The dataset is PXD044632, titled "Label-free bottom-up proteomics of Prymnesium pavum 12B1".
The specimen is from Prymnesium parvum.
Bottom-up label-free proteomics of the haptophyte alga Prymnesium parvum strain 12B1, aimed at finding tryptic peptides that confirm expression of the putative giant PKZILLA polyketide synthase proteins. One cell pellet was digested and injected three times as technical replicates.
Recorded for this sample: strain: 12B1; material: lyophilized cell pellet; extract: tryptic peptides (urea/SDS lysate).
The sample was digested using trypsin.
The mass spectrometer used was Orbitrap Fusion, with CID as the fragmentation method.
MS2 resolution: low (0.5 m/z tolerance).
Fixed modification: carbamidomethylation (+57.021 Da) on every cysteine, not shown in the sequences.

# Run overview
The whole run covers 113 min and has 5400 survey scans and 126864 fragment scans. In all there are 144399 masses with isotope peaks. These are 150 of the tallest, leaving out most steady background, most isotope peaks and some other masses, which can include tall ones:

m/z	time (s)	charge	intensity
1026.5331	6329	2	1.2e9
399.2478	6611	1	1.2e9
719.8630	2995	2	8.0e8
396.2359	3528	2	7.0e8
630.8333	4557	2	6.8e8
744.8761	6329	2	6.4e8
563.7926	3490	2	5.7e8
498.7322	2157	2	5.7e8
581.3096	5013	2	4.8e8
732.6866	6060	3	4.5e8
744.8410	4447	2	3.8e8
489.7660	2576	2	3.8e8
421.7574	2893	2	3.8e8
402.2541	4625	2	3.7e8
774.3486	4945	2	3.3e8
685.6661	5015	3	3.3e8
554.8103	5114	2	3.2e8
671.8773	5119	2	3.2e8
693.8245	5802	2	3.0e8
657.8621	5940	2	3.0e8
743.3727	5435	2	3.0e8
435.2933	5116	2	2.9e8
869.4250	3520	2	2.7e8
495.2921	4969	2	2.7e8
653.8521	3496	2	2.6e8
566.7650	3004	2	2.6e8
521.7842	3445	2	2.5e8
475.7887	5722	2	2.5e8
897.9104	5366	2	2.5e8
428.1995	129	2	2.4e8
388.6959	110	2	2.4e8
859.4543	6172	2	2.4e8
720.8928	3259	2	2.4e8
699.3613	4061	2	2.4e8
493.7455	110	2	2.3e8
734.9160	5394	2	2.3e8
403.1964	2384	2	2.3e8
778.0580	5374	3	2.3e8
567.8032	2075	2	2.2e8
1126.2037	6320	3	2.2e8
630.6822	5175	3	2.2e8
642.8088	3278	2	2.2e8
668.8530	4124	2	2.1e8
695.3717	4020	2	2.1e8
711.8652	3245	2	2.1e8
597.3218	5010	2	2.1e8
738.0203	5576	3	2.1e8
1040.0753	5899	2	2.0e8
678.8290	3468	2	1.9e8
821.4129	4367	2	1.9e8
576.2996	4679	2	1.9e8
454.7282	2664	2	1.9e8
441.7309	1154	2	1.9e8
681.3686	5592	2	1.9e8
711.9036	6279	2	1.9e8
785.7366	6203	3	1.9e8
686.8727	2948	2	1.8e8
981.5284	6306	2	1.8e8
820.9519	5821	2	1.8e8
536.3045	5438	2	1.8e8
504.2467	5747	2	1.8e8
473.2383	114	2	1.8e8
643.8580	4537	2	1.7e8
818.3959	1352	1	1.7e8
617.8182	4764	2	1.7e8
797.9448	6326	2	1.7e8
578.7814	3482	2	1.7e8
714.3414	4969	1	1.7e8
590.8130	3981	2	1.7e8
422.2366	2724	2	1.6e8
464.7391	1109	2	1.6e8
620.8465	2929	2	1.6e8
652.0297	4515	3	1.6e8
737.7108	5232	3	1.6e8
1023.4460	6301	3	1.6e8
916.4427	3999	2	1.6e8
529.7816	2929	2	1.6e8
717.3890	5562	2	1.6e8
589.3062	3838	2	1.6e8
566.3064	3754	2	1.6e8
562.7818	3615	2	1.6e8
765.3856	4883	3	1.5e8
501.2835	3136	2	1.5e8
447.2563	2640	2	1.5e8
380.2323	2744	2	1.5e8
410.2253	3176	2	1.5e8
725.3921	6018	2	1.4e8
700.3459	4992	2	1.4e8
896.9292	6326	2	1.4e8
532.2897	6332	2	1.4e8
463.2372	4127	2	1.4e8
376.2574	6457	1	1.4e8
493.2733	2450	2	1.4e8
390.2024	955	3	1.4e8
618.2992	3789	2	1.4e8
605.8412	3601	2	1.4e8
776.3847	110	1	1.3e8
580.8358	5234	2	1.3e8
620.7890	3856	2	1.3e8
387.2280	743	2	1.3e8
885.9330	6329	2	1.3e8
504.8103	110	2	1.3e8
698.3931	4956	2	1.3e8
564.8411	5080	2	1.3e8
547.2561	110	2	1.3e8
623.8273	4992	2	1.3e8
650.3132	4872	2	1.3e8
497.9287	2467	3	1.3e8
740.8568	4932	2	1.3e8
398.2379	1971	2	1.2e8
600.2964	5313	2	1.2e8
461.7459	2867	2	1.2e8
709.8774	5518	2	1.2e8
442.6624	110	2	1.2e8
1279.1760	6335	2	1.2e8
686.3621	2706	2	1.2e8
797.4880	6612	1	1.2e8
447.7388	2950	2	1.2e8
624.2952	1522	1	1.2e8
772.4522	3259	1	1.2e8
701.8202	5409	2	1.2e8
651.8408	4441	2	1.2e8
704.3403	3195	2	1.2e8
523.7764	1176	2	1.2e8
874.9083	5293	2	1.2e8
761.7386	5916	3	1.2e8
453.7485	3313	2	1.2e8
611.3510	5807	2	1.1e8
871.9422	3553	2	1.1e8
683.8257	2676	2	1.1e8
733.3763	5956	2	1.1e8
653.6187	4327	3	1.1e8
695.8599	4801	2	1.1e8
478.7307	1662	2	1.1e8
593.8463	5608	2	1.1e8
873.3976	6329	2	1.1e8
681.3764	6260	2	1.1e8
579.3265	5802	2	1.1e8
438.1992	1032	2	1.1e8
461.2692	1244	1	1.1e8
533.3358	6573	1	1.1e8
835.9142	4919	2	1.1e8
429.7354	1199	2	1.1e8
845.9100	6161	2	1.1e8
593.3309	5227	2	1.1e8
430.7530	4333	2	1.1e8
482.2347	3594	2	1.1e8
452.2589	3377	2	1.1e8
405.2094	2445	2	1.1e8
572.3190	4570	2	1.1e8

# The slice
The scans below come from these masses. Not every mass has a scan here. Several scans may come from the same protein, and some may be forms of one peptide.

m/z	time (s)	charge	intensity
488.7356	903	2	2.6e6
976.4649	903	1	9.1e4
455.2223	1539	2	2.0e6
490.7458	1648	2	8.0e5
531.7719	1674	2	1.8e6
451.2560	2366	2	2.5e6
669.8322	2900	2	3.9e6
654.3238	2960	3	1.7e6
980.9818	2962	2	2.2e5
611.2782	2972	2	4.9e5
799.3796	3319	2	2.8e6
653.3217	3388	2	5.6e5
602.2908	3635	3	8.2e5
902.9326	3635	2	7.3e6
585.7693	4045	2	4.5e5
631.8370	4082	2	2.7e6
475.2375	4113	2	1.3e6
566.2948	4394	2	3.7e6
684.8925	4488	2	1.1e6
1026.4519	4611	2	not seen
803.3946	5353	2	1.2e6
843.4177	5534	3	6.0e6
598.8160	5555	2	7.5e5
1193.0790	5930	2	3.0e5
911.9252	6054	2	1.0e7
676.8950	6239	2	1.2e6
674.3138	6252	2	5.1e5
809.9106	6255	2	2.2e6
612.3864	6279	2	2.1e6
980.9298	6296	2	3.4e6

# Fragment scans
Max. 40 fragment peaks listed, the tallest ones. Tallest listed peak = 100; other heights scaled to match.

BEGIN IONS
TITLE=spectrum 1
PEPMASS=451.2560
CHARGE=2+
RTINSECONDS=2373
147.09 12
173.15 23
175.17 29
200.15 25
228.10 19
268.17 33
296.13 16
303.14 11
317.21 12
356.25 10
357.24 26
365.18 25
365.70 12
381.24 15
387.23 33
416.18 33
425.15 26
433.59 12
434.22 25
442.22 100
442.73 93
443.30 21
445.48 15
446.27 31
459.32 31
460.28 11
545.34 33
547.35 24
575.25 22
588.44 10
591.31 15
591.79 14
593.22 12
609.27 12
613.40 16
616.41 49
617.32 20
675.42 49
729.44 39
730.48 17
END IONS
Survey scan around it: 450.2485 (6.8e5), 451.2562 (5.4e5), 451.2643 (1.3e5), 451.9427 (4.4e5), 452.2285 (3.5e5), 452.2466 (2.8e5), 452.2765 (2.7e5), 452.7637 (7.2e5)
Rank 1: ATLAEIQR
Confidence: 0.85
Other possibilities: ATIAELQR (0.15)
I/L variants: identical fragment masses.
Ion assignments under the best match: y1 +R at 175.17 | y2 +Q at 303.14 | y4 +EI at 545.34 | y5 +A at 616.41 | y6 +L at 729.44 | b2 +AT at 173.15 | b4 +LA at 357.24 | b3-H2O at 268.17 | y3 or y7++ at 416.18 | precursor-H2O++ at 442.22 | y5 M+1 at 617.32 | y6 M+1 at 730.48

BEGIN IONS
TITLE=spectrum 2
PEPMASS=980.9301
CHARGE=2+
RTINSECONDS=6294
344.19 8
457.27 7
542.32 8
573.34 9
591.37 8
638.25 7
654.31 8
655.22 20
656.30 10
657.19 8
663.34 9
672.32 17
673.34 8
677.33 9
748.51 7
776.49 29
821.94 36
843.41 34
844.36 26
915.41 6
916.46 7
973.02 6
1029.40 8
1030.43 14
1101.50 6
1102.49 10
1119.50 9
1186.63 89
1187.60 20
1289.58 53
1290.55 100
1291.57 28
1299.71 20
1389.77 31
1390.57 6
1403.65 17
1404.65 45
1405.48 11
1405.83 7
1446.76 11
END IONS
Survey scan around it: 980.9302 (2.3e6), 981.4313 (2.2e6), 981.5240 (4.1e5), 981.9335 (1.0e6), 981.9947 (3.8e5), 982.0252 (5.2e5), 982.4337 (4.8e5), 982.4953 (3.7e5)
Rank 1: VANSWNPYWGEDGYFR
Confidence: 0.90
Ion assignments: y4 at 542.32 | y7 +GED at 843.41 | y8 +W at 1029.40 | y10 +PY at 1289.58 | y11 +N at 1403.65 | b6 at 672.32 | b6-H2O at 654.31 | b6-NH3 at 655.22 | b8-NH3 at 915.41 | b9-NH3 at 1101.50 | a4 at 344.19 | b6-NH3 M+1 at 656.30 | b6 M+1 at 673.34

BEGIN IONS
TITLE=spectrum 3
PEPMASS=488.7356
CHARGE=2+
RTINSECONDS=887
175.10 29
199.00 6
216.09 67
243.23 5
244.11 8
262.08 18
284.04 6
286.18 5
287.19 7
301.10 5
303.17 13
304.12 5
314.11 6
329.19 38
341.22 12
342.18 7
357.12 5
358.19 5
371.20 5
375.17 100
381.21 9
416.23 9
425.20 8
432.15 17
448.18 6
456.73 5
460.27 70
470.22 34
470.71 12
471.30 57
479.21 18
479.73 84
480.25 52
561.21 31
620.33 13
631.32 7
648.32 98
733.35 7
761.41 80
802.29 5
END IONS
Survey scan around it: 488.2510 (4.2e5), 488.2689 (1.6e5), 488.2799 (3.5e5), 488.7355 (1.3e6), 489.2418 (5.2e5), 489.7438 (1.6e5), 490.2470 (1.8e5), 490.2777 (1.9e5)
Rank 1: TNLSEEQR
Confidence: 0.99
Ion assignments: y1 +R at 175.10 | y2 +Q at 303.17 | y3 +E at 432.15 | y4 +E at 561.21 | y5 +S at 648.32 | y6 +L at 761.41 | y6++ at 381.21 | b2 +TN at 216.09 | b3 +L at 329.19 | b4 +S at 416.23 | b7 +EEQ at 802.29 | y2-NH3 at 286.18 | y5-NH3 at 631.32 | b2-NH3 at 199.00 | a3 at 301.10 | precursor-H2O++ at 479.73

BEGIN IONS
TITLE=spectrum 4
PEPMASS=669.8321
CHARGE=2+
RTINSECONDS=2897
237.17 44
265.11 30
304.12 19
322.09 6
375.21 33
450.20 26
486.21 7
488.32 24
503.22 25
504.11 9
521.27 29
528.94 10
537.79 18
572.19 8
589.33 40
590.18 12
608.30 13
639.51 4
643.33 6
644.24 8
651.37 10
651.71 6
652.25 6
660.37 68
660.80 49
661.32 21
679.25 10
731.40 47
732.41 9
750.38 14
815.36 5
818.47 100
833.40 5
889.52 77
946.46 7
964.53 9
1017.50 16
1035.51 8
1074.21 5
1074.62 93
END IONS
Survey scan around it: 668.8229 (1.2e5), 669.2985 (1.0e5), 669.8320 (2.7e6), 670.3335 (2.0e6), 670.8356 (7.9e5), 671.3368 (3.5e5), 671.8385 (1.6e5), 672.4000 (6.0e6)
Rank 1: TYGQASAATLAER
Confidence: 0.99
Ion assignments: y3 +AER at 375.21 | y4 +L at 488.32 | y5 +T at 589.33 | y6 +A at 660.37 | y7 +A at 731.40 | y8 +S at 818.47 | y9 +A at 889.52 | y11 +GQ at 1074.62 | y11++ at 537.79 | b2 +TY at 265.11 | b3 +G at 322.09 | b4 +Q at 450.20 | b5 +A at 521.27 | b6 +S at 608.30 | b7 +A at 679.25 | b8 +A at 750.38 | b10 +TL at 964.53 | b11 +A at 1035.51 | y6-NH3 at 643.33 | y11-H2O++ at 528.94 | b5-H2O at 503.22 | b9-H2O at 833.40 | b10-H2O at 946.46 | a2 at 237.17 | a7 at 651.37 | b3-H2O or y2 at 304.12 | y10 or b11-H2O at 1017.50 | precursor-H2O++ at 660.80 | b5-H2O M+1 at 504.11 | y5 M+1 at 590.18 | y7 M+1 at 732.41

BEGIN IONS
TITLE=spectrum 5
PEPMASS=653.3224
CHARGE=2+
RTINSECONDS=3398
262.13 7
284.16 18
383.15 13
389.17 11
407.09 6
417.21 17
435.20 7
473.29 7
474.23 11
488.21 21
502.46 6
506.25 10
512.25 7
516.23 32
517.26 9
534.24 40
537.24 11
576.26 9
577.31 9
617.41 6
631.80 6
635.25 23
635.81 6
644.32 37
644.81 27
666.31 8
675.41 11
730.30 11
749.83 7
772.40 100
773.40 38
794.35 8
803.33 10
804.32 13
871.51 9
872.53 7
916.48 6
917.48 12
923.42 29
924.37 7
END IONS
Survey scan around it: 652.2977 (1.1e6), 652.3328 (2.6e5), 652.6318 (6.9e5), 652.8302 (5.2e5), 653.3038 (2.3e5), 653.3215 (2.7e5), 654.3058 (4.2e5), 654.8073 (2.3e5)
Rank 1: ETGFVPVATNDR
Confidence: 0.90
Ion assignments: y5 at 576.26 | y6 +V at 675.41 | y7 +P at 772.40 | y8 +V at 871.51 | b4 at 435.20 | b5 +V at 534.24 | b7 +PV at 730.30 | y4-NH3 at 488.21 | b4-H2O at 417.21 | b5-H2O at 516.23 | a4 at 407.09 | a5 at 506.25 | precursor-H2O++ at 644.32 | b5-H2O M+1 at 517.26 | y7 M+1 at 773.40

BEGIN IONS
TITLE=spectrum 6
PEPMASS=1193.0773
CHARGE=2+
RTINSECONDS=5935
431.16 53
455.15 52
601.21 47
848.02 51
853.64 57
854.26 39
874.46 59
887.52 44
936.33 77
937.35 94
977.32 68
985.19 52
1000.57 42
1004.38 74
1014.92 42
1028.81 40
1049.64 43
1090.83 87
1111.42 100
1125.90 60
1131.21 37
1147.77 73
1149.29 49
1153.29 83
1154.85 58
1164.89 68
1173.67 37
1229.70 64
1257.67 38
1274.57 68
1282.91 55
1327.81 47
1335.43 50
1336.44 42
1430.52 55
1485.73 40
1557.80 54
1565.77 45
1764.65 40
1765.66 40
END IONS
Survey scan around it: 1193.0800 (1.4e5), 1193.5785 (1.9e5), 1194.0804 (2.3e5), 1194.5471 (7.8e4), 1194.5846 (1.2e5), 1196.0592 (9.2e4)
Rank 1: IPFYGSYTETDPAQIAAEGVQK
Confidence: 0.60
Ion assignments: y4 at 431.16 | y11 at 1111.42 | y13 +TD at 1327.81 | y15 +TE at 1557.80 | b11 at 1274.57

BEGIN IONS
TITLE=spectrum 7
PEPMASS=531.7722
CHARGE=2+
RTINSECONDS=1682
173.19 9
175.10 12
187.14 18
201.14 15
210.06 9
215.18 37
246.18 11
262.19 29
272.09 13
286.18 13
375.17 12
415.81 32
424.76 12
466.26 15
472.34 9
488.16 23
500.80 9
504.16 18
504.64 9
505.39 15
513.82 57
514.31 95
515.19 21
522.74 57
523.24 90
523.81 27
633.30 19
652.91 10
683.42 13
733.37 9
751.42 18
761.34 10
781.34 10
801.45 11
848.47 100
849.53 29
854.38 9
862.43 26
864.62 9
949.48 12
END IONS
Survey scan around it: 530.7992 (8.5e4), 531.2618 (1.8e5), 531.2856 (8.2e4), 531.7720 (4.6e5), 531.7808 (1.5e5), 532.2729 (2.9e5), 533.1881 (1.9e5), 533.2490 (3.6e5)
Rank 1: ITSQEELSR
Confidence: 0.99
Ion assignments: y1 +R at 175.10 | y2 +S at 262.19 | y3 +L at 375.17 | y4 +E at 504.16 | y5 +E at 633.30 | y6 +Q at 761.34 | y7 +S at 848.47 | y7++ at 424.76 | y8 +T at 949.48 | b2 +IT at 215.18 | b7 at 801.45 | y7-H2O++ at 415.81 | a2 at 187.14 | precursor-H2O++ at 523.24 | y7 M+1 at 849.53

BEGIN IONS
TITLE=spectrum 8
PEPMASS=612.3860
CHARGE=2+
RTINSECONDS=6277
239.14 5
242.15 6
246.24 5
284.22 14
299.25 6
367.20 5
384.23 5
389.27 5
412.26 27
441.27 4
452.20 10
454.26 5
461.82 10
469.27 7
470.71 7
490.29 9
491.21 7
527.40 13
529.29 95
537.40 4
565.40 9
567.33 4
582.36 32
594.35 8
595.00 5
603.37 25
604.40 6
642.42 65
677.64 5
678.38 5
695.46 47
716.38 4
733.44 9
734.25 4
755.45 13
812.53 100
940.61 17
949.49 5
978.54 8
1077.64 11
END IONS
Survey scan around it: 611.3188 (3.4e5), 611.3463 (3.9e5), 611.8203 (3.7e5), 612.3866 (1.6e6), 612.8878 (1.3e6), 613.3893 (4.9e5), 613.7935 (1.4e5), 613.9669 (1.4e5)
Rank 1: LGLQGLLPSVVK
Confidence: 0.99
Ion assignments: y2 +VK at 246.24 | y5 +PSV at 529.29 | y6 +L at 642.42 | y7 +L at 755.45 | y8 +G at 812.53 | y9 +Q at 940.61 | y9++ at 470.71 | y10++ +L at 527.40 | b3 +LGL at 284.22 | b4 +Q at 412.26 | b5 +G at 469.27 | b6 +L at 582.36 | b7 +L at 695.46 | b10 +PSV at 978.54 | b11 +V at 1077.64 | y9-H2O++ at 461.82 | b5-NH3 at 452.20 | b6-NH3 at 565.40 | b7-NH3 at 678.38 | a4 at 384.23 | a5 at 441.27 | precursor-H2O++ at 603.37

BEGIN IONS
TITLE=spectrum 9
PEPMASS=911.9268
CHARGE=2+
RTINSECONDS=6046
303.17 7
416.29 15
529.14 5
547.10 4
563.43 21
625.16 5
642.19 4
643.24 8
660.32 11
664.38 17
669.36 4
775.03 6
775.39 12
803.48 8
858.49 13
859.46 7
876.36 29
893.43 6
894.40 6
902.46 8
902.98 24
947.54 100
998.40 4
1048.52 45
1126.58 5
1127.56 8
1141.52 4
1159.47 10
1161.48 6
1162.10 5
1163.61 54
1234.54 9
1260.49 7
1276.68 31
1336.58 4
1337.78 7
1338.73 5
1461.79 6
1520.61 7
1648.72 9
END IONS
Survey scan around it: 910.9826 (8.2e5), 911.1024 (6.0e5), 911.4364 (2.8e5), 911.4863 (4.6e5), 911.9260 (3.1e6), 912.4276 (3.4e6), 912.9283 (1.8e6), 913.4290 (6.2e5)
Rank 1: GCSGGQIDTPWTFIQR
Confidence: 0.99
Ion assignments: y2 +QR at 303.17 | y3 +I at 416.29 | y4 +F at 563.43 | y5 +T at 664.38 | y7 +PW at 947.54 | y8 +T at 1048.52 | y9 +D at 1163.61 | y10 +I at 1276.68 | y12 +GQ at 1461.79 | y14++ +SG at 803.48 | b6 at 547.10 | b7 +I at 660.32 | b8 +D at 775.39 | b9 +T at 876.36 | b11 +PW at 1159.47 | b12 +T at 1260.49 | b14 +FI at 1520.61 | b15 +Q at 1648.72 | b6-H2O at 529.14 | b7-H2O at 642.19 | b7-NH3 at 643.24 | b9-H2O at 858.49 | b11-H2O at 1141.52 | precursor-H2O++ at 902.98

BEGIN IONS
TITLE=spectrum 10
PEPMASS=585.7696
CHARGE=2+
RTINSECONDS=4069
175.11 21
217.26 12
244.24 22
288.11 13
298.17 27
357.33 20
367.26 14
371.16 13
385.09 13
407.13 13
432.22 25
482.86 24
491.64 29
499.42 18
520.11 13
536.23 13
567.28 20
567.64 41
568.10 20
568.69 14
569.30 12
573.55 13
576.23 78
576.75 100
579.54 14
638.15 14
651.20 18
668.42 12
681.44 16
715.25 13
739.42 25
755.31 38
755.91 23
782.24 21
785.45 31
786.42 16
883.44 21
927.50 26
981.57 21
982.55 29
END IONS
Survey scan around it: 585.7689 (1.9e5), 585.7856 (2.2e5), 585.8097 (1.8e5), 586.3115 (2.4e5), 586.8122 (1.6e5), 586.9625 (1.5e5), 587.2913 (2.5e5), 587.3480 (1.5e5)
Rank 1: TSSLMDEIM(+15.99)K
Confidence: 0.95
Ion assignments: y3 +IM(+15.99)K at 407.13 | y4 +E at 536.23 | y5 +D at 651.20 | y6 +M at 782.24 | y8 +SL at 982.55 | y8++ at 491.64 | b5 at 520.11 | b4-H2O at 371.16 | precursor-H2O++ at 576.75

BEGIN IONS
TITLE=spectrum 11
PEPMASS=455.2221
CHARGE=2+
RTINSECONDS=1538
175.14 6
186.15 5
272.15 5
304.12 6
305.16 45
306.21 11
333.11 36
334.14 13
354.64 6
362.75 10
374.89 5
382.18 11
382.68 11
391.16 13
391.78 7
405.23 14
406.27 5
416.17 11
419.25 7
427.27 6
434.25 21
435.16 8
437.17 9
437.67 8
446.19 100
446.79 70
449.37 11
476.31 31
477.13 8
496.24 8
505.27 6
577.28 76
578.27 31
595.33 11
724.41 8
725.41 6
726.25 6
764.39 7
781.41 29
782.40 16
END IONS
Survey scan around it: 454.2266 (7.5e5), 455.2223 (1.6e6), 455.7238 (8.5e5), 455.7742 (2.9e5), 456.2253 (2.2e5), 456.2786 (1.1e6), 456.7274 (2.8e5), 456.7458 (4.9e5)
Rank 1: GAGFTATER
Confidence: 0.99
Ion assignments: y1 +R at 175.14 | y2 +E at 304.12 | y3 +T at 405.23 | y4 +A at 476.31 | y5 +T at 577.28 | y6 +F at 724.41 | y6++ at 362.75 | y7 +G at 781.41 | y7++ at 391.16 | b3 +GAG at 186.15 | b4 +F at 333.11 | b5 +T at 434.25 | b6 +A at 505.27 | y7-NH3 at 764.39 | y7-H2O++ at 382.18 | b5-H2O at 416.17 | precursor-H2O++ at 446.19 | b5 M+1 at 435.16 | y4 M+1 at 477.13 | y5 M+1 at 578.27 | y7 M+1 at 782.40

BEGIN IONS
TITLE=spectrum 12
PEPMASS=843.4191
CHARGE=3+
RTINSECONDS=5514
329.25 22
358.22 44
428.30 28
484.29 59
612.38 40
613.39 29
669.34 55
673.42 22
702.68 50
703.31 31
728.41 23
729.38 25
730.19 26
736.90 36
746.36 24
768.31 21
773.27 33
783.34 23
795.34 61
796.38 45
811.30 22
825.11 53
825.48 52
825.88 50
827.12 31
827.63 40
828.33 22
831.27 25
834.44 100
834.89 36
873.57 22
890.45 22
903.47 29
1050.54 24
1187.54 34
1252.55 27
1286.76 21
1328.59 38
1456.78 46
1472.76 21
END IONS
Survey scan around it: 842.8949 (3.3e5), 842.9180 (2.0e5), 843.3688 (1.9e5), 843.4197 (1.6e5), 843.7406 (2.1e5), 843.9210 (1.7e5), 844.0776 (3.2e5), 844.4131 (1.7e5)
Rank 1: none found

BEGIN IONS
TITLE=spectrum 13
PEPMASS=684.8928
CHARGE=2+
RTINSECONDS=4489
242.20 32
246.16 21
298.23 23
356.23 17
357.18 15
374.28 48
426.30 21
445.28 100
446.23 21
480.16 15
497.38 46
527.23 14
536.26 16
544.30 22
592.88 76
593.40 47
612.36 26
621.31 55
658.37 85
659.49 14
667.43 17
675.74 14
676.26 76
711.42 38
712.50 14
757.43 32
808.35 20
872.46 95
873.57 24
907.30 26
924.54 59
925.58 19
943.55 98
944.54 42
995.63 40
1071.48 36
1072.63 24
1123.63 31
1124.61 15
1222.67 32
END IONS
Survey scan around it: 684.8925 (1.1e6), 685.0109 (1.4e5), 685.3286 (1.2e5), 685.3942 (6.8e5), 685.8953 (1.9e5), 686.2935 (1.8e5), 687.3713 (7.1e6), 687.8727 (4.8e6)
Rank 1: ALLQADVNVAQVK
Confidence: 0.99
Ion assignments: y2 +VK at 246.16 | y3 +Q at 374.28 | y4 +A at 445.28 | y5 +V at 544.30 | y6 +N at 658.37 | y7 +V at 757.43 | y8 +D at 872.46 | y9 +A at 943.55 | y10 +Q at 1071.48 | y10++ at 536.26 | y11++ +L at 592.88 | b3 +ALL at 298.23 | b4 +Q at 426.30 | b5 +A at 497.38 | b6 +D at 612.36 | b7 +V at 711.42 | b9 +NV at 924.54 | b10 +A at 995.63 | b11 +Q at 1123.63 | b12 +V at 1222.67 | y3-H2O at 356.23 | b5-NH3 at 480.16 | b8-NH3 at 808.35 | y5-NH3 or y10-H2O++ at 527.23 | precursor-H2O++ at 676.26 | y4 M+1 at 446.23 | y6 M+1 at 659.49 | b7 M+1 at 712.50 | y8 M+1 at 873.57 | b9 M+1 at 925.58 | y9 M+1 at 944.54 | y10 M+1 at 1072.63 | b11 M+1 at 1124.61

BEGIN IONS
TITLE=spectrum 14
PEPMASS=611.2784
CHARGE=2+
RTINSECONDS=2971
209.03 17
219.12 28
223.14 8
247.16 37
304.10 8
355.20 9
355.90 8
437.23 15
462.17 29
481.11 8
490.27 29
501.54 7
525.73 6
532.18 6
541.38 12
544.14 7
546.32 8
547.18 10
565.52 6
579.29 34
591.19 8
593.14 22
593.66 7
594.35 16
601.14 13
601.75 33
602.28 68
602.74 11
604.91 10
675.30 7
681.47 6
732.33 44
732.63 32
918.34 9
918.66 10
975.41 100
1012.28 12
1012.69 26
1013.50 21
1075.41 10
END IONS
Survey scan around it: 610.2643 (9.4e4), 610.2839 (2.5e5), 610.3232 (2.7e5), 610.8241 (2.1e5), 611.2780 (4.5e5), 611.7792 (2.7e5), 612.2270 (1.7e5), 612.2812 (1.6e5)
Rank 1: M(+15.99)VGWGEENGVK
Confidence: 0.99
Ion assignments: y5 at 546.32 | y6 +E at 675.30 | y7 +G at 732.33 | y8 +W at 918.66 | y9 +G at 975.41 | b2 +M(+15.99)V at 247.16 | b3 +G at 304.10 | b4 +W at 490.27 | b5 +G at 547.18 | b10 at 1075.41 | a2 at 219.12 | a4 at 462.17 | precursor-H2O++ at 602.28

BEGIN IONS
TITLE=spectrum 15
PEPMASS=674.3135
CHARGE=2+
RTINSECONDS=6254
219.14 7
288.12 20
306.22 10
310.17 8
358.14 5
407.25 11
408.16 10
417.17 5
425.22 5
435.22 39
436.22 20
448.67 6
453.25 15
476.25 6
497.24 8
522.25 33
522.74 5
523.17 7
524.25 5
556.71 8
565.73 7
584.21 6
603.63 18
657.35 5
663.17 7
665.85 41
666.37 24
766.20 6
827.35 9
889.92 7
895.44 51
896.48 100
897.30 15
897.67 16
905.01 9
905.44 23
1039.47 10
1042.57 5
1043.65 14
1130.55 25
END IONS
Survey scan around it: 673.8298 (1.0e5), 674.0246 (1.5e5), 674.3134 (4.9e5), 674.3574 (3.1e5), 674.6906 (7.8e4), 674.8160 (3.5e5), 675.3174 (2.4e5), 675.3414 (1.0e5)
Rank 1: AFSFPFEPDYK
Confidence: 0.99
Ion assignments: y2 +YK at 310.17 | y4 +PD at 522.25 | y7 +PFE at 895.44 | y8 +F at 1042.57 | b2 +AF at 219.14 | b3 +S at 306.22 | b4 +F at 453.25 | y3-H2O at 407.25 | b3-H2O at 288.12 | b4-H2O at 435.22 | b8-H2O at 905.44

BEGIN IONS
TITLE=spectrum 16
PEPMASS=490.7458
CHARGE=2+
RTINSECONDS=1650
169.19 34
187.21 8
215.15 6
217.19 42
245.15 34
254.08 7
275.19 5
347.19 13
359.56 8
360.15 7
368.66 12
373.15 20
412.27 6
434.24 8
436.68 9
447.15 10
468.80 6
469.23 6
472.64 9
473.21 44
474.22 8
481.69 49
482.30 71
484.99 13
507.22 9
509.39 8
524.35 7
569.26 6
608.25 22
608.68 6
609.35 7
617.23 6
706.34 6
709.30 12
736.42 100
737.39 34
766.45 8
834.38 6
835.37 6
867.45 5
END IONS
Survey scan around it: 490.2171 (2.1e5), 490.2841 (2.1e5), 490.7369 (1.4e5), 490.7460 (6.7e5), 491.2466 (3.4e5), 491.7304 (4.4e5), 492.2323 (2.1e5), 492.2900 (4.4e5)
Rank 1: LMQTTMQK
Confidence: 0.99
Ion assignments: y2 +QK at 275.19 | y4 +TM at 507.22 | y4++ at 254.08 | y5 +T at 608.25 | y6 +Q at 736.42 | y6++ at 368.66 | y7 +M at 867.45 | y7++ at 434.24 | b2 +LM at 245.15 | b3 +Q at 373.15 | b4 +T at 474.22 | b6 +TM at 706.34 | b7 +Q at 834.38 | a2 at 217.19 | precursor-H2O++ at 481.69 | y6 M+1 at 737.39

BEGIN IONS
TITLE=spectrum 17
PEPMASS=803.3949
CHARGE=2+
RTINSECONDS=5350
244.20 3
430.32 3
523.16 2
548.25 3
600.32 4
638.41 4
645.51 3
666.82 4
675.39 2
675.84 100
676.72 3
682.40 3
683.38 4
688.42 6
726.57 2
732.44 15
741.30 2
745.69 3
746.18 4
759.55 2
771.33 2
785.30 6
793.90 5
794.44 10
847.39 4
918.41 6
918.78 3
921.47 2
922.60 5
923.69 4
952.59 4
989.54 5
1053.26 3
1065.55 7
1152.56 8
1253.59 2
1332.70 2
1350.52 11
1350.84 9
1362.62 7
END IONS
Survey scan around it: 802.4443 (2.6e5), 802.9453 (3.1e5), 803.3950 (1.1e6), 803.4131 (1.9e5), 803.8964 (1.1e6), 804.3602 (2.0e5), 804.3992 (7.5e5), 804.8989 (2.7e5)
Rank 1: AAIPTSFDSATNWPK
Confidence: 0.99
Ion assignments: y2 +PK at 244.20 | y3 +W at 430.32 | y5 +TN at 645.51 | y8 +DSA at 918.41 | y9 +F at 1065.55 | y10 +S at 1152.56 | y11 +T at 1253.59 | y12 +P at 1350.52 | y12++ at 675.84 | y13++ +I at 732.44 | b7 at 688.42 | b13 at 1362.62 | y12-H2O at 1332.70 | y12-H2O++ at 666.82 | precursor-H2O++ at 794.44

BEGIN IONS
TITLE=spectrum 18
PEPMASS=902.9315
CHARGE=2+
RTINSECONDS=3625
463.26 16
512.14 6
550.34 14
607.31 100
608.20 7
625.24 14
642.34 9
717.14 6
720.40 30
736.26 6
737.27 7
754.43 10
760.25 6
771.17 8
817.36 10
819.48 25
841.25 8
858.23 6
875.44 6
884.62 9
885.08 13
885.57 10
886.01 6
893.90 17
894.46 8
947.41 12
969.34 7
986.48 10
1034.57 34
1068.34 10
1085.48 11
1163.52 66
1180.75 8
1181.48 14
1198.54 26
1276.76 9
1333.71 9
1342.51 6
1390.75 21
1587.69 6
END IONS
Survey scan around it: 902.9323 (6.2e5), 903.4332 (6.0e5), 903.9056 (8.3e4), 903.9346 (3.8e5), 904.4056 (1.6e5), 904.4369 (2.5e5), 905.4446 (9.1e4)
Rank 1: GNNEGGIESQVIGSSASAK
Confidence: 0.99
Ion assignments: y5 at 463.26 | y6 +S at 550.34 | y7 +G at 607.31 | y8 +I at 720.40 | y9 +V at 819.48 | y10 +Q at 947.41 | y11 +S at 1034.57 | y12 +E at 1163.52 | y13 +I at 1276.76 | y14 +G at 1333.71 | y15 +G at 1390.75 | y16++ +E at 760.25 | y17++ +N at 817.36 | b7 at 642.34 | b8 +E at 771.17 | b9 +S at 858.23 | b10 +Q at 986.48 | b11 +V at 1085.48 | b12 +I at 1198.54 | b14 +GS at 1342.51 | b17 +SAS at 1587.69 | b6-NH3 at 512.14 | b7-NH3 at 625.24 | b8-NH3 at 754.43 | b9-NH3 at 841.25 | b10-NH3 at 969.34 | b12-H2O at 1180.75 | b12-NH3 at 1181.48 | precursor-H2O++ at 893.90 | y7 M+1 at 608.20

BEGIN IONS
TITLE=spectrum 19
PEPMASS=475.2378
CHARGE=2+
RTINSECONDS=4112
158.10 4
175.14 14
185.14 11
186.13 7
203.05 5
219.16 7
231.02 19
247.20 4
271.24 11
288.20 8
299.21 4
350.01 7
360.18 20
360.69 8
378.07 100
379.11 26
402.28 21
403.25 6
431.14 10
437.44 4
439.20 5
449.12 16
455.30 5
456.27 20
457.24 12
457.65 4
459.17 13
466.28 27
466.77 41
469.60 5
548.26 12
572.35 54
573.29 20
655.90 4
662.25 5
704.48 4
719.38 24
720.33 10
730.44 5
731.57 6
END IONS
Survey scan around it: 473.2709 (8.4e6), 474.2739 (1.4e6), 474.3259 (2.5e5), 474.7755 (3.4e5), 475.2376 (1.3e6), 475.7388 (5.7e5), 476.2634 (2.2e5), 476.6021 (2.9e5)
Rank 1: DDFVANLR
Confidence: 0.99
Ion assignments: y1 +R at 175.14 | y2 +L at 288.20 | y3 +N at 402.28 | y5 +VA at 572.35 | y6 +F at 719.38 | y6++ at 360.69 | b2 +DD at 231.02 | b3 +F at 378.07 | b5 +VA at 548.26 | b6 +N at 662.25 | y1-NH3 at 158.10 | y2-NH3 at 271.24 | y4-H2O at 455.30 | y4-NH3 at 456.27 | b4-H2O at 459.17 | a2 at 203.05 | precursor-H2O++ at 466.28 | b3 M+1 at 379.11 | y3 M+1 at 403.25 | y5 M+1 at 573.29 | y6 M+1 at 720.33

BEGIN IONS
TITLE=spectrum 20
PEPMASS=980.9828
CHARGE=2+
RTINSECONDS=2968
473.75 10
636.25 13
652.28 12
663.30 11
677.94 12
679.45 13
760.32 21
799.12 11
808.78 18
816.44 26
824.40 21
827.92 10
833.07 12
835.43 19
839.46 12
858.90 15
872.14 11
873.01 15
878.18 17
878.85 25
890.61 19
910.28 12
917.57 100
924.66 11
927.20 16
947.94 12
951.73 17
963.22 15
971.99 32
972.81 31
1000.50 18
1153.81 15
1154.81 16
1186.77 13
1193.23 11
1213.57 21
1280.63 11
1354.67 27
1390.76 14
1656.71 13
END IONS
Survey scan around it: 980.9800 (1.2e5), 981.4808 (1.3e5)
Relative to scan 18, this peptide measures about 156.10 Da heavier. The peaks in common include scan 18's y15 and y16++. Shifted by that mass: scan 18's b8 to 927.20 (b9 here), b12 to 1354.67 (b13 here).
Rank 1: RGNNEGGIESQVIGSSASAK
Confidence: 0.90
Ion assignments: y15 at 1390.76 | y16++ +E at 760.32 | b9 at 927.20 | b13 at 1354.67 | b13++ at 677.94 | b17 at 1656.71 | b9-NH3 at 910.28 | a12 at 1213.57 | precursor-H2O++ at 971.99

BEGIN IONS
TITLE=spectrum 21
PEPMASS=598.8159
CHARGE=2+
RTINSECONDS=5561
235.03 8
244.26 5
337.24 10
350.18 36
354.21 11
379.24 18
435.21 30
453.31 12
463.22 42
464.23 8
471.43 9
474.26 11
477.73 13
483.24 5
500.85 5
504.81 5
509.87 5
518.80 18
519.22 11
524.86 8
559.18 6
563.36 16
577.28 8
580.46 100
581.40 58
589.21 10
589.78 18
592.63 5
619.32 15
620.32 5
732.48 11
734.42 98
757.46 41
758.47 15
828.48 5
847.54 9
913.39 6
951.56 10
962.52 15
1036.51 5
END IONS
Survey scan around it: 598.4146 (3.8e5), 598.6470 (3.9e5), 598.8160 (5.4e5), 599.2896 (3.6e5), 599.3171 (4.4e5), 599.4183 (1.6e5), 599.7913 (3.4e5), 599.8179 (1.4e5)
Rank 1: AYDIPYLSVR
Confidence: 0.99
Ion assignments: y4 at 474.26 | y6 +PY at 734.42 | y7 +I at 847.54 | y8 +D at 962.52 | y9++ +Y at 563.36 | b2 +AY at 235.03 | b3 +D at 350.18 | b4 +I at 463.22 | y5-H2O at 619.32 | a4 at 435.21 | precursor-H2O++ at 589.78 | b4 M+1 at 464.23

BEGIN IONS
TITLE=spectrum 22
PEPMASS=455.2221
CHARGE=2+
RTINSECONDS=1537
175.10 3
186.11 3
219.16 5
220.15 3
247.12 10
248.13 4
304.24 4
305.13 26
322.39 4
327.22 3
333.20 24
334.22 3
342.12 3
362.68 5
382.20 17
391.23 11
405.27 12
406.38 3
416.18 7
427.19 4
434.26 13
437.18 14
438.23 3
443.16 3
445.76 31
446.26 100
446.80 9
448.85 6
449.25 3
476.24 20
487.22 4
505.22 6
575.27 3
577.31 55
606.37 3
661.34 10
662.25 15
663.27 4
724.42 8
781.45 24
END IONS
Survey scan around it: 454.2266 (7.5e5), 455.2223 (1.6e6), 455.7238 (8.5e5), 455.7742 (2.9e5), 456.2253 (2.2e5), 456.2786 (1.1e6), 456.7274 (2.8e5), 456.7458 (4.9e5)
The same precursor as scan 11 and at about the same time. Recurring here: that scan's y1, y2, y3, y4, y5, y6, y7 and y7++.
Rank 1: GAGFTATER
Confidence: 0.99
Ion assignments: y1 +R at 175.10 | y2 +E at 304.24 | y3 +T at 405.27 | y4 +A at 476.24 | y5 +T at 577.31 | y6 +F at 724.42 | y7 +G at 781.45 | y7++ at 391.23 | b3 +GAG at 186.11 | b4 +F at 333.20 | b5 +T at 434.26 | b6 +A at 505.22 | b7 +T at 606.37 | y7-H2O++ at 382.20 | b5-H2O at 416.18 | b6-H2O at 487.22 | precursor-H2O++ at 446.26 | y3 M+1 at 406.38

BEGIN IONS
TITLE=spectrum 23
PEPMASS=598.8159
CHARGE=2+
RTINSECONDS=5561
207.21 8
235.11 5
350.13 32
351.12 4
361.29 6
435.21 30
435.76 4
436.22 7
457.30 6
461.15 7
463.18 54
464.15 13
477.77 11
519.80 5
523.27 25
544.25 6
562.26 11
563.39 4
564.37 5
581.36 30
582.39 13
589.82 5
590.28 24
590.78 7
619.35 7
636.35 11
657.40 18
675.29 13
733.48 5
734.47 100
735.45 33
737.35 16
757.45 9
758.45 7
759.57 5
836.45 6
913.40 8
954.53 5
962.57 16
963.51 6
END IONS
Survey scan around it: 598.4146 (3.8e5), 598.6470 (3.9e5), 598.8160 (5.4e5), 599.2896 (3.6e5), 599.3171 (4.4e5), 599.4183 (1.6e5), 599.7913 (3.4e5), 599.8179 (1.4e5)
Same precursor as scan 21 and at about the same time. Shared peaks include that scan's b2, b3, b4, y6 and y8.
Rank 1: AYDIPYLSVR
Confidence: 0.99
Ion assignments: y3 +SVR at 361.29 | y6 +PYL at 734.47 | y8 +DI at 962.57 | b2 +AY at 235.11 | b3 +D at 350.13 | b4 +I at 463.18 | b7 +PYL at 836.45 | y4-NH3 at 457.30 | y5-H2O at 619.35 | a2 at 207.21 | a4 at 435.21 | precursor-H2O++ at 589.82 | b3 M+1 at 351.12 | b4 M+1 at 464.15 | y6 M+1 at 735.45 | y8 M+1 at 963.51

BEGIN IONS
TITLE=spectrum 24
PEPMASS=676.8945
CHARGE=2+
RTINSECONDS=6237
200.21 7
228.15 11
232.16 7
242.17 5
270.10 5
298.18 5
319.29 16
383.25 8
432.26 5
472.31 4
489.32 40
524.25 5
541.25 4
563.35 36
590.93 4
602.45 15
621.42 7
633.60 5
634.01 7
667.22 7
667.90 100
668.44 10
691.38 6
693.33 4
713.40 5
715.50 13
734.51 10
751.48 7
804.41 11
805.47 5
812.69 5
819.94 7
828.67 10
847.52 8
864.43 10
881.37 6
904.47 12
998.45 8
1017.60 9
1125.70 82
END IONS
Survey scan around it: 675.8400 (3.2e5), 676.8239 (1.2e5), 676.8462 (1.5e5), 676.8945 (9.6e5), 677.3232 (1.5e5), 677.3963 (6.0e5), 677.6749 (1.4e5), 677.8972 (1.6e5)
Rank 1: QVPAELILGLSGR
Confidence: 0.99
Ion assignments: y2 +GR at 232.16 | y3 +S at 319.29 | y4 +L at 432.26 | y5 +G at 489.32 | y6 +L at 602.45 | y7 +I at 715.50 | y8 +L at 828.67 | y11 +PAE at 1125.70 | y11++ at 563.35 | b2 +QV at 228.15 | b7 at 751.48 | b8 +L at 864.43 | y5-NH3 at 472.31 | b6-NH3 at 621.42 | b7-NH3 at 734.51 | b8-NH3 at 847.52 | b9-NH3 at 904.47 | b10-NH3 at 1017.60 | a2 at 200.21 | precursor-H2O++ at 667.90

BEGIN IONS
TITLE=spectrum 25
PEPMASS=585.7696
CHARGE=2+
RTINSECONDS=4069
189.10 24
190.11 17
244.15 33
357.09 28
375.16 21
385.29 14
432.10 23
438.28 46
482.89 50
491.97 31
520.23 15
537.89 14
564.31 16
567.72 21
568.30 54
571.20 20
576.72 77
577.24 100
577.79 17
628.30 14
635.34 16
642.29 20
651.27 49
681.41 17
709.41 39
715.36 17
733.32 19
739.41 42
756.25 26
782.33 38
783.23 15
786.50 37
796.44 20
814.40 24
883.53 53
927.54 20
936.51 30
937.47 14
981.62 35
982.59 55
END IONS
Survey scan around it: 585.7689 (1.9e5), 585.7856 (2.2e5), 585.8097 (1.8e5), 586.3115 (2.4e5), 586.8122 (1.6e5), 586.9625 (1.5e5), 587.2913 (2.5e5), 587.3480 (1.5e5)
The same precursor as scan 10 and at about the same time. Recurring here: scan 10's b5, y5, y6, y8 and y8++.
Rank 1: TSSLMDEIM(+15.99)K
Confidence: 0.70
Other possibilities: TSSLM(+15.99)DEIMK (0.20)
These differ only in where the modification sits.
Ion assignments under the best match: y5 at 651.27 | y6 +M at 782.33 | y8 +SL at 982.59 | y8++ at 491.97 | b2 +TS at 189.10 | b5 +SLM at 520.23 | b6 +D at 635.34 | precursor-H2O++ at 576.72 | y6 M+1 at 783.23

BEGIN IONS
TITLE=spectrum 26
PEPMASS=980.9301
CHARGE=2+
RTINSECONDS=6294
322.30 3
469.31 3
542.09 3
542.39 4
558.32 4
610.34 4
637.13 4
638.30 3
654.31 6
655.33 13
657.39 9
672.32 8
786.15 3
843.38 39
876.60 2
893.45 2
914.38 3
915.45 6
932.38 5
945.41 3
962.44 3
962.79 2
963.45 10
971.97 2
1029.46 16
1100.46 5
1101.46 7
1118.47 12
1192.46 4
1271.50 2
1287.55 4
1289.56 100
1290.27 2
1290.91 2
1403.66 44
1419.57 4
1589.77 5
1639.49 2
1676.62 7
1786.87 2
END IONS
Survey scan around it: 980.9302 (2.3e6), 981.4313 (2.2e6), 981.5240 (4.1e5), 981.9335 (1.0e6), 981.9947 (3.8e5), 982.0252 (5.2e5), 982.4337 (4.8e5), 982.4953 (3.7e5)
Same precursor as scan 2 and at about the same time. Shared peaks include scan 2's b6, y4, y7, y8, y10 and y11.
Rank 1: VANSWNPYWGEDGYFR
Confidence: 0.99
Ion assignments: y2 +FR at 322.30 | y4 +GY at 542.39 | y5 +D at 657.39 | y7 +GE at 843.38 | y8 +W at 1029.46 | y9 +Y at 1192.46 | y10 +P at 1289.56 | y11 +N at 1403.66 | y12 +W at 1589.77 | y13 +S at 1676.62 | b5 at 558.32 | b6 +N at 672.32 | b8 +PY at 932.38 | b9 +W at 1118.47 | b12 +GED at 1419.57 | b15 +GYF at 1786.87 | y10-H2O at 1271.50 | b6-H2O at 654.31 | b6-NH3 at 655.33 | b8-H2O at 914.38 | b8-NH3 at 915.45 | b9-H2O at 1100.46 | b9-NH3 at 1101.46 | b11-NH3 at 1287.55 | precursor-H2O++ at 971.97

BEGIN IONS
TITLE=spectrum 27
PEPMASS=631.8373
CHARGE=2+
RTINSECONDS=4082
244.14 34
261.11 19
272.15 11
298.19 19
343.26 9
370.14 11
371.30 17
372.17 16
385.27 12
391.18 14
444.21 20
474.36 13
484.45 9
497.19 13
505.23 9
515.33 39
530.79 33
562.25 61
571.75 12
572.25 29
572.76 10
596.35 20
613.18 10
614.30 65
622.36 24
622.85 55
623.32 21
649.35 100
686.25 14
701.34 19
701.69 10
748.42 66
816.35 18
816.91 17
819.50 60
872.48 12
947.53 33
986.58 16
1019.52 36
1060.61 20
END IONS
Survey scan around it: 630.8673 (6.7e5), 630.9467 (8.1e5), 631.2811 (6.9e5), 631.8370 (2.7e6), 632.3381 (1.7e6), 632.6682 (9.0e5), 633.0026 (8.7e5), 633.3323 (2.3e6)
Rank 1: TTLQAVSGNFPK
Confidence: 0.99
Ion assignments: y2 +PK at 244.14 | y3 +F at 391.18 | y4 +N at 505.23 | y5 +G at 562.25 | y6 +S at 649.35 | y7 +V at 748.42 | y8 +A at 819.50 | y9 +Q at 947.53 | y9++ at 474.36 | y10 +L at 1060.61 | y10++ at 530.79 | b4 at 444.21 | b5 +A at 515.33 | b6 +V at 614.30 | b7 +S at 701.34 | b9 +GN at 872.48 | b10 +F at 1019.52 | b3-H2O at 298.19 | b5-H2O at 497.19 | b6-H2O at 596.35 | precursor-H2O++ at 622.85

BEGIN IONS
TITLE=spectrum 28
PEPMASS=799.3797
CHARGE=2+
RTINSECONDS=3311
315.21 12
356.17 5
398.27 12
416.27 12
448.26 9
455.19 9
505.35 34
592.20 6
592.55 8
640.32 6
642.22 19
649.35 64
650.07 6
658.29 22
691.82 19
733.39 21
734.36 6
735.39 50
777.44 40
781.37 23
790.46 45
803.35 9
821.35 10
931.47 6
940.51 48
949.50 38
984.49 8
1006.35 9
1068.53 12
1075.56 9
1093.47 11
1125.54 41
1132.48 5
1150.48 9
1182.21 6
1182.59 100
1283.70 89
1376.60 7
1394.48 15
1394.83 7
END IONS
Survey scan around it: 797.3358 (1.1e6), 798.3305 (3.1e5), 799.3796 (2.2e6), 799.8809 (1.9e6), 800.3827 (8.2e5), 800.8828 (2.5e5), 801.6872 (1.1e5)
Rank 1: SGAVTGGQYQGSGPFGK
Confidence: 0.99
Ion assignments: y4 at 448.26 | y5 +G at 505.35 | y6 +S at 592.20 | y7 +G at 649.35 | y8 +Q at 777.44 | y9 +Y at 940.51 | y10 +Q at 1068.53 | y11 +G at 1125.54 | y12 +G at 1182.59 | y13 +T at 1283.70 | y13++ at 642.22 | y14++ +V at 691.82 | b4 at 315.21 | b5 +T at 416.27 | b8 +GGQ at 658.29 | b9 +Y at 821.35 | b10 +Q at 949.50 | b11 +G at 1006.35 | b12 +S at 1093.47 | b13 +G at 1150.48 | b15 +PF at 1394.83 | b5-H2O at 398.27 | b6-H2O at 455.19 | b8-H2O at 640.32 | b9-H2O at 803.35 | b10-H2O at 931.47 | b12-H2O at 1075.56 | b13-H2O at 1132.48 | b15-H2O at 1376.60 | precursor-H2O++ at 790.46

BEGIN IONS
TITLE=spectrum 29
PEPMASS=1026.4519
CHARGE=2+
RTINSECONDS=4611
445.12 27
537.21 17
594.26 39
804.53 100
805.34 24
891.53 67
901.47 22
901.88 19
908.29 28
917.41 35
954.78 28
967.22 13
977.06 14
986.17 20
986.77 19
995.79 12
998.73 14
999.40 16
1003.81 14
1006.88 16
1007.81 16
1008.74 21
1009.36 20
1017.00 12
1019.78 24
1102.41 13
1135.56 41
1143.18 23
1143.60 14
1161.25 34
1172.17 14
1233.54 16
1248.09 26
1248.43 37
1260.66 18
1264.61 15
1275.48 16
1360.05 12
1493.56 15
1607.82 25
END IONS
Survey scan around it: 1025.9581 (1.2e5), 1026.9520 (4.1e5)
Rank 1: (+42.01)-SDEANDNEDESPLGPPPVK
Confidence: 0.90
Ion assignments: y5 at 537.21 | y6 +G at 594.26 | y8 +PL at 804.53 | y9 +S at 891.53 | y11 +DE at 1135.56 | y12 +E at 1264.61 | y14 +DN at 1493.56 | y15 +N at 1607.82 | b4 at 445.12 | b8 at 917.41 | b10 +DE at 1161.25 | b11 +S at 1248.43 | y8 M+1 at 805.34

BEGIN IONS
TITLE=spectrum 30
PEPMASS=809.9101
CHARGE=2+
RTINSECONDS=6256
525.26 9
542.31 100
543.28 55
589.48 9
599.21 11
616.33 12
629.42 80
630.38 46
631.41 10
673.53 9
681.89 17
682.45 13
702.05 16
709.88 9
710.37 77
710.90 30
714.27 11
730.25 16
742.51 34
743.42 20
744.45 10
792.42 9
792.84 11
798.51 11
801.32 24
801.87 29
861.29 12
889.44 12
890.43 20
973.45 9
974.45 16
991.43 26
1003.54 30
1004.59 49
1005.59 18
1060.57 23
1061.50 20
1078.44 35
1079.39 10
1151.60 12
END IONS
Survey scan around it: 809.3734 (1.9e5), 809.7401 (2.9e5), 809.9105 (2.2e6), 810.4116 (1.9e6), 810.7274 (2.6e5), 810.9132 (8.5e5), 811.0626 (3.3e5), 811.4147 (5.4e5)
Rank 1: AEGPNFNFLSPLNAK
Confidence: 0.90
Ion assignments: y5 at 542.31 | y6 +S at 629.42 | y7 +L at 742.51 | y8 +F at 889.44 | y9 +N at 1003.54 | y13++ at 710.37 | b6 at 616.33 | b7 +N at 730.25 | y5-NH3 at 525.26 | b6-NH3 at 599.21 | b9-NH3 at 973.45 | y7 M+1 at 743.42

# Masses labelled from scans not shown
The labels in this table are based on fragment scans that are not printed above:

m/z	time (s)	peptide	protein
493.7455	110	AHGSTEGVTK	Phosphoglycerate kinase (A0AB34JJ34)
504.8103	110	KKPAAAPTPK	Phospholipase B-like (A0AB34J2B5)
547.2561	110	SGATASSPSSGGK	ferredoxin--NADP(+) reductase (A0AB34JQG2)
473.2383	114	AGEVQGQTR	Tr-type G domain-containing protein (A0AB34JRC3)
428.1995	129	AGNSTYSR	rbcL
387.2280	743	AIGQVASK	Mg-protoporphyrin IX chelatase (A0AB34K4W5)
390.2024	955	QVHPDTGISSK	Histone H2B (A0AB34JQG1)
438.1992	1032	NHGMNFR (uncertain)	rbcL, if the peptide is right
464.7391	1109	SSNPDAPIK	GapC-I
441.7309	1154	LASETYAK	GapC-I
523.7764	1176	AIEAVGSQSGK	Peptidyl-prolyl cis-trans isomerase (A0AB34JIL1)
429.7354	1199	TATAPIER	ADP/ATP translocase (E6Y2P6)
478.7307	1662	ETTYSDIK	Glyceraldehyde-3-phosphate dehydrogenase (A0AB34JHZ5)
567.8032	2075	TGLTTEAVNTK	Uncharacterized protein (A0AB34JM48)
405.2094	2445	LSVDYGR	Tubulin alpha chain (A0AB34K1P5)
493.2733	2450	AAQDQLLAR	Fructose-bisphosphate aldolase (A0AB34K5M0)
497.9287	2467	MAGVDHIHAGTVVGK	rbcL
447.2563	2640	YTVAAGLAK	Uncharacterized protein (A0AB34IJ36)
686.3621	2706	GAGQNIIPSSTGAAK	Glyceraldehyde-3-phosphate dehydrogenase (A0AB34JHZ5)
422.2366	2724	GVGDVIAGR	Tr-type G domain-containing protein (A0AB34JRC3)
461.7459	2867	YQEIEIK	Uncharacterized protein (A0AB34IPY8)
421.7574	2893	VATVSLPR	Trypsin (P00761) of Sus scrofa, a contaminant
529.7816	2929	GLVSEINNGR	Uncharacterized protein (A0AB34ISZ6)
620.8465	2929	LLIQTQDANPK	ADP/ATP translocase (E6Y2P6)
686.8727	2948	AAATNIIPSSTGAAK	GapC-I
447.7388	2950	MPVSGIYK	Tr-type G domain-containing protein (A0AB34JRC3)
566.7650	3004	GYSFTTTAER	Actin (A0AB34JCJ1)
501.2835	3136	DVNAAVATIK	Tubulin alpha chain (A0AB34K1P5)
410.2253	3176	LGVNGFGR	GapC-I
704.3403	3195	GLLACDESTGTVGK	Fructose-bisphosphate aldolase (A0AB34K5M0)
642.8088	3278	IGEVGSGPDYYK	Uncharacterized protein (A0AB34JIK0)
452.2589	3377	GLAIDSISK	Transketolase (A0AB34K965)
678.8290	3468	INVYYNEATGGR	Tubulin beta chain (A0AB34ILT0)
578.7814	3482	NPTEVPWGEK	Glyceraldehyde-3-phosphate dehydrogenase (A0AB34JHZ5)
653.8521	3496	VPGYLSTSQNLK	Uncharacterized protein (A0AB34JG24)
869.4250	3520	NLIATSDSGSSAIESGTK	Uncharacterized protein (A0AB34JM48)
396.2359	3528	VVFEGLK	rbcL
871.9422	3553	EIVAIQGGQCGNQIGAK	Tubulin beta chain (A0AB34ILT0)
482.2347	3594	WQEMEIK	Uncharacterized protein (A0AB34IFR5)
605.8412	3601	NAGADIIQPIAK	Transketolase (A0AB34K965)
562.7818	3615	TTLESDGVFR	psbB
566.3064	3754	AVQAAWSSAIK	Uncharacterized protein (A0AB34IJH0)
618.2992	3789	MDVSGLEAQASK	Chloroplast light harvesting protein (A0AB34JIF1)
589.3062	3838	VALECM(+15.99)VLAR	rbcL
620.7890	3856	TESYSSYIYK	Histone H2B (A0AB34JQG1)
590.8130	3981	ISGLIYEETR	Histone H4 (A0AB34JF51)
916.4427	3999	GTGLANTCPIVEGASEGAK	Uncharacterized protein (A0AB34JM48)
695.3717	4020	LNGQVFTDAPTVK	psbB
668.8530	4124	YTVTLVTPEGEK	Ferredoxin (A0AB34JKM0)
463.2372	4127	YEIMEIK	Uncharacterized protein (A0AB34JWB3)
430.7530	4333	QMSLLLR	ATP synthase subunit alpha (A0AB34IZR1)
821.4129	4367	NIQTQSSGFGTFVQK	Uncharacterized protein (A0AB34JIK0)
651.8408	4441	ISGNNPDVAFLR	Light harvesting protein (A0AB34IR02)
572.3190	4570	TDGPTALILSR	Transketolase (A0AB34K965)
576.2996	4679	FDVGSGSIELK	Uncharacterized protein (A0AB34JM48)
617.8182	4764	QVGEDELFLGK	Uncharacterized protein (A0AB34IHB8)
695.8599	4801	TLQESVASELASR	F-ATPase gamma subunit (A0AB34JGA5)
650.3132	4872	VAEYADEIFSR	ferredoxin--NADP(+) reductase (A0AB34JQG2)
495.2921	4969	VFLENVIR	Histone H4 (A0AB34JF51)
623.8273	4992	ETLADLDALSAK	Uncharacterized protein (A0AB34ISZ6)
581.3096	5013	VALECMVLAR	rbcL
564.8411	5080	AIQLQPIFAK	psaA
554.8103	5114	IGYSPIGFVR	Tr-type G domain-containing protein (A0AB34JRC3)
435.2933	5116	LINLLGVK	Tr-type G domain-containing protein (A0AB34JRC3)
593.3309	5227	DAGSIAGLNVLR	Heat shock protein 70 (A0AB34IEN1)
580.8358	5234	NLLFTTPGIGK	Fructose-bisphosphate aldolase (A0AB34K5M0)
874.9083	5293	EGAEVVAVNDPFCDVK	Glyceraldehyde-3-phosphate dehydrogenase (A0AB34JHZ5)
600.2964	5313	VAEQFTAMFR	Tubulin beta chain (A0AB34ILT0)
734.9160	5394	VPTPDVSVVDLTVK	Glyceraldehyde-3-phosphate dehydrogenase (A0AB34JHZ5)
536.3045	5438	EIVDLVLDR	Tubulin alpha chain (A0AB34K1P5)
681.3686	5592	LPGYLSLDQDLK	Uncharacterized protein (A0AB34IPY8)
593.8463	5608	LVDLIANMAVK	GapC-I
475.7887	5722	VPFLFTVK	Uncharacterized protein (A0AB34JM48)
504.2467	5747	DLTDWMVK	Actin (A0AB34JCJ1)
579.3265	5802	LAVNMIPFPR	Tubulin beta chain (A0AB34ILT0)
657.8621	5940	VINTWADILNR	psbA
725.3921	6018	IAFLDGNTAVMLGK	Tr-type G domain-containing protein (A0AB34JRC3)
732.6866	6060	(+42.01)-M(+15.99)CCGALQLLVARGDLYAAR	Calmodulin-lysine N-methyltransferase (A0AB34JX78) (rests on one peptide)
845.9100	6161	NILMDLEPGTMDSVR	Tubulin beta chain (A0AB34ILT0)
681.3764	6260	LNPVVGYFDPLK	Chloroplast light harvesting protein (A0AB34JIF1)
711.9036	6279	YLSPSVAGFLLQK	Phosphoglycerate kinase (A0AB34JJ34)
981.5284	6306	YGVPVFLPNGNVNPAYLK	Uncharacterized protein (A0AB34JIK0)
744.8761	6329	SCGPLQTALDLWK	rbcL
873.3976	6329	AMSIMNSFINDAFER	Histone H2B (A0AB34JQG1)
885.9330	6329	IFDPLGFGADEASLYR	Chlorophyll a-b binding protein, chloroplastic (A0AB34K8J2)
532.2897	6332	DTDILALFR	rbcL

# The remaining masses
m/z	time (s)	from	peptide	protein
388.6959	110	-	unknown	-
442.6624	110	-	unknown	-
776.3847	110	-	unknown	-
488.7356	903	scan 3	TNLSEEQR	Malic enzyme (A0AB34JLQ1)
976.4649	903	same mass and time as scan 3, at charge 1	TNLSEEQR	Malic enzyme (A0AB34JLQ1)
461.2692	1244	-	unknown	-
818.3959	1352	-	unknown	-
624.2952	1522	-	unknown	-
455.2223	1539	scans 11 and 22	GAGFTATER	Malic enzyme (A0AB34JLQ1)
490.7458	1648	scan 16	LMQTTMQK	Signal recognition particle 54 kDa protein (A0AB34JYV0)
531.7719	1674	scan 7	ITSQEELSR	Malic enzyme (A0AB34JLQ1)
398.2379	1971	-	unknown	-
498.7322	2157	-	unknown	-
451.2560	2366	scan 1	ATLAEIQR	PS II complex 12 kDa extrinsic protein (A0AB34IMK9)
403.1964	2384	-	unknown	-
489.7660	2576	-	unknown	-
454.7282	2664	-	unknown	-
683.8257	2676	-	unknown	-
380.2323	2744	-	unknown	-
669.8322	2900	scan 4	TYGQASAATLAER	Ciliary microtubule inner protein 2A-C-like domain-containing protein (A0AB34JB08)
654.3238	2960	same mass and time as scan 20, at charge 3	RGNNEGGIESQVIGSSASAK	Peptidase C1A papain C-terminal domain-containing protein (A0AB34J3G5)
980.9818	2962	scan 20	RGNNEGGIESQVIGSSASAK	Peptidase C1A papain C-terminal domain-containing protein (A0AB34J3G5)
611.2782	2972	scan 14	M(+15.99)VGWGEENGVK	Peptidase C1A papain C-terminal domain-containing protein (A0AB34J3G5)
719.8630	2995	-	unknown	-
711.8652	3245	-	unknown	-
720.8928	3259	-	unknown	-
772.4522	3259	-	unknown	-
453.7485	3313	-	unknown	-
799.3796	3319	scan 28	SGAVTGGQYQGSGPFGK	Peptidase C1A papain C-terminal domain-containing protein (A0AB34J3G5)
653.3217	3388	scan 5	ETGFVPVATNDR	PS II complex 12 kDa extrinsic protein (A0AB34IMK9)
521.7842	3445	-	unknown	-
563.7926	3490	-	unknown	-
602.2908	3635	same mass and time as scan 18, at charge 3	GNNEGGIESQVIGSSASAK	Peptidase C1A papain C-terminal domain-containing protein (A0AB34J3G5)
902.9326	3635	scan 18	GNNEGGIESQVIGSSASAK	Peptidase C1A papain C-terminal domain-containing protein (A0AB34J3G5)
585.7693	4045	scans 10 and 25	TSSLMDEIM(+15.99)K	EF-hand domain-containing protein (A0AB34JKY0)
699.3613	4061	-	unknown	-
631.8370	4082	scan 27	TTLQAVSGNFPK	Ciliary microtubule inner protein 2A-C-like domain-containing protein (A0AB34JB08)
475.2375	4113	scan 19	DDFVANLR	Malic enzyme (A0AB34JLQ1)
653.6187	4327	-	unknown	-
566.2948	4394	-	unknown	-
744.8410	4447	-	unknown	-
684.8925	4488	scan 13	ALLQADVNVAQVK	Signal recognition particle 54 kDa protein (A0AB34JYV0)
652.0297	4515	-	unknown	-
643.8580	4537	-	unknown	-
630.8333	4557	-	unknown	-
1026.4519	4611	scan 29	(+42.01)-SDEANDNEDESPLGPPPVK	EF-hand domain-containing protein (A0AB34JKY0)
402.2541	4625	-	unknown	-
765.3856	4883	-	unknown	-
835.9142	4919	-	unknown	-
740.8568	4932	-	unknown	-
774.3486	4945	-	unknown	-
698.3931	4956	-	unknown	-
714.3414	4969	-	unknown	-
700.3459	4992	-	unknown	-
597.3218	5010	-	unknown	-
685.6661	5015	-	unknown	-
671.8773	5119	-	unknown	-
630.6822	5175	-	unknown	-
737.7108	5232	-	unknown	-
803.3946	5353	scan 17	AAIPTSFDSATNWPK	Peptidase C1A papain C-terminal domain-containing protein (A0AB34J3G5)
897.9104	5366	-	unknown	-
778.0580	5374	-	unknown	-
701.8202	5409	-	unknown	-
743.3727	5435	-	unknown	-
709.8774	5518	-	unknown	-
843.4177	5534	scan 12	unknown	-
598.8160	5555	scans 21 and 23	AYDIPYLSVR	adenosylhomocysteine nucleosidase (A0AB34JDG5)
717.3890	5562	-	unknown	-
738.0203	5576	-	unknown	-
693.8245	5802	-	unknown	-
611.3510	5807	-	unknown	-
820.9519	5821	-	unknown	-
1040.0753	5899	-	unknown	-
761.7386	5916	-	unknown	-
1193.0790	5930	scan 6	IPFYGSYTETDPAQIAAEGVQK (uncertain)	Signal recognition particle 54 kDa protein (A0AB34JYV0), if the peptide is right
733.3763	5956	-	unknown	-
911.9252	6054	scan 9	GCSGGQIDTPWTFIQR	Peptidase C1A papain C-terminal domain-containing protein (A0AB34J3G5)
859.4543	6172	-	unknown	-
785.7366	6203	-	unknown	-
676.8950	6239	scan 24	QVPAELILGLSGR	Malic enzyme (A0AB34JLQ1)
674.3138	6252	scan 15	AFSFPFEPDYK	adenosylhomocysteine nucleosidase (A0AB34JDG5)
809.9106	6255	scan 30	AEGPNFNFLSPLNAK	Malic enzyme (A0AB34JLQ1)
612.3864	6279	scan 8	LGLQGLLPSVVK	Malic enzyme (A0AB34JLQ1)
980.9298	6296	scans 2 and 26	VANSWNPYWGEDGYFR	Peptidase C1A papain C-terminal domain-containing protein (A0AB34J3G5)
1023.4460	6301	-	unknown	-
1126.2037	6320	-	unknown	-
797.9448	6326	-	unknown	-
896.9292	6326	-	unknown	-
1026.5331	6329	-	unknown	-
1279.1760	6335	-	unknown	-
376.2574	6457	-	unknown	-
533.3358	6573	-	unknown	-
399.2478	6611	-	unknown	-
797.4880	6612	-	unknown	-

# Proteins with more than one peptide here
- Scans 1 and 5: 2 peptides of PS II complex 12 kDa extrinsic protein (AB1Y20_013226, A0AB34IMK9). These scans cover residues 91-110 of its 188 residues.
- Scans 2, 9, 14, 17, 18, 20, 26 and 28: 7 peptides of Peptidase C1A papain C-terminal domain-containing protein (AB1Y20_006250, A0AB34J3G5). These scans cover residues 83-97, 155-187, 303-313, 317-332 and 335-354 of its 363 residues.
- Scans 3, 7, 8, 11, 19, 22, 24 and 30: 7 peptides of Malic enzyme (AB1Y20_021326, A0AB34JLQ1). These scans cover residues 48-62, 78-86, 89-100, 107-114, 398-405, 424-436 and 541-549 of its 612 residues.
- Scans 4 and 27: 2 peptides of Ciliary microtubule inner protein 2A-C-like domain-containing protein (AB1Y20_002407, A0AB34JB08). These scans cover residues 30-42 and 95-106 of its 557 residues.
- Scans 10, 25 and 29: 2 peptides of EF-hand domain-containing protein (AB1Y20_021838, A0AB34JKY0). These scans cover residues 2-30 of its 144 residues.
- Scans 13 and 16: 2 peptides of Signal recognition particle 54 kDa protein (AB1Y20_014836, A0AB34JYV0). These scans cover residues 38-50 and 419-426 of its 499 residues. Scan 6 may belong here too.
- Scans 15, 21 and 23: 2 peptides of adenosylhomocysteine nucleosidase (AB1Y20_003143, A0AB34JDG5). These scans cover residues 104-114 and 196-205 of its 241 residues.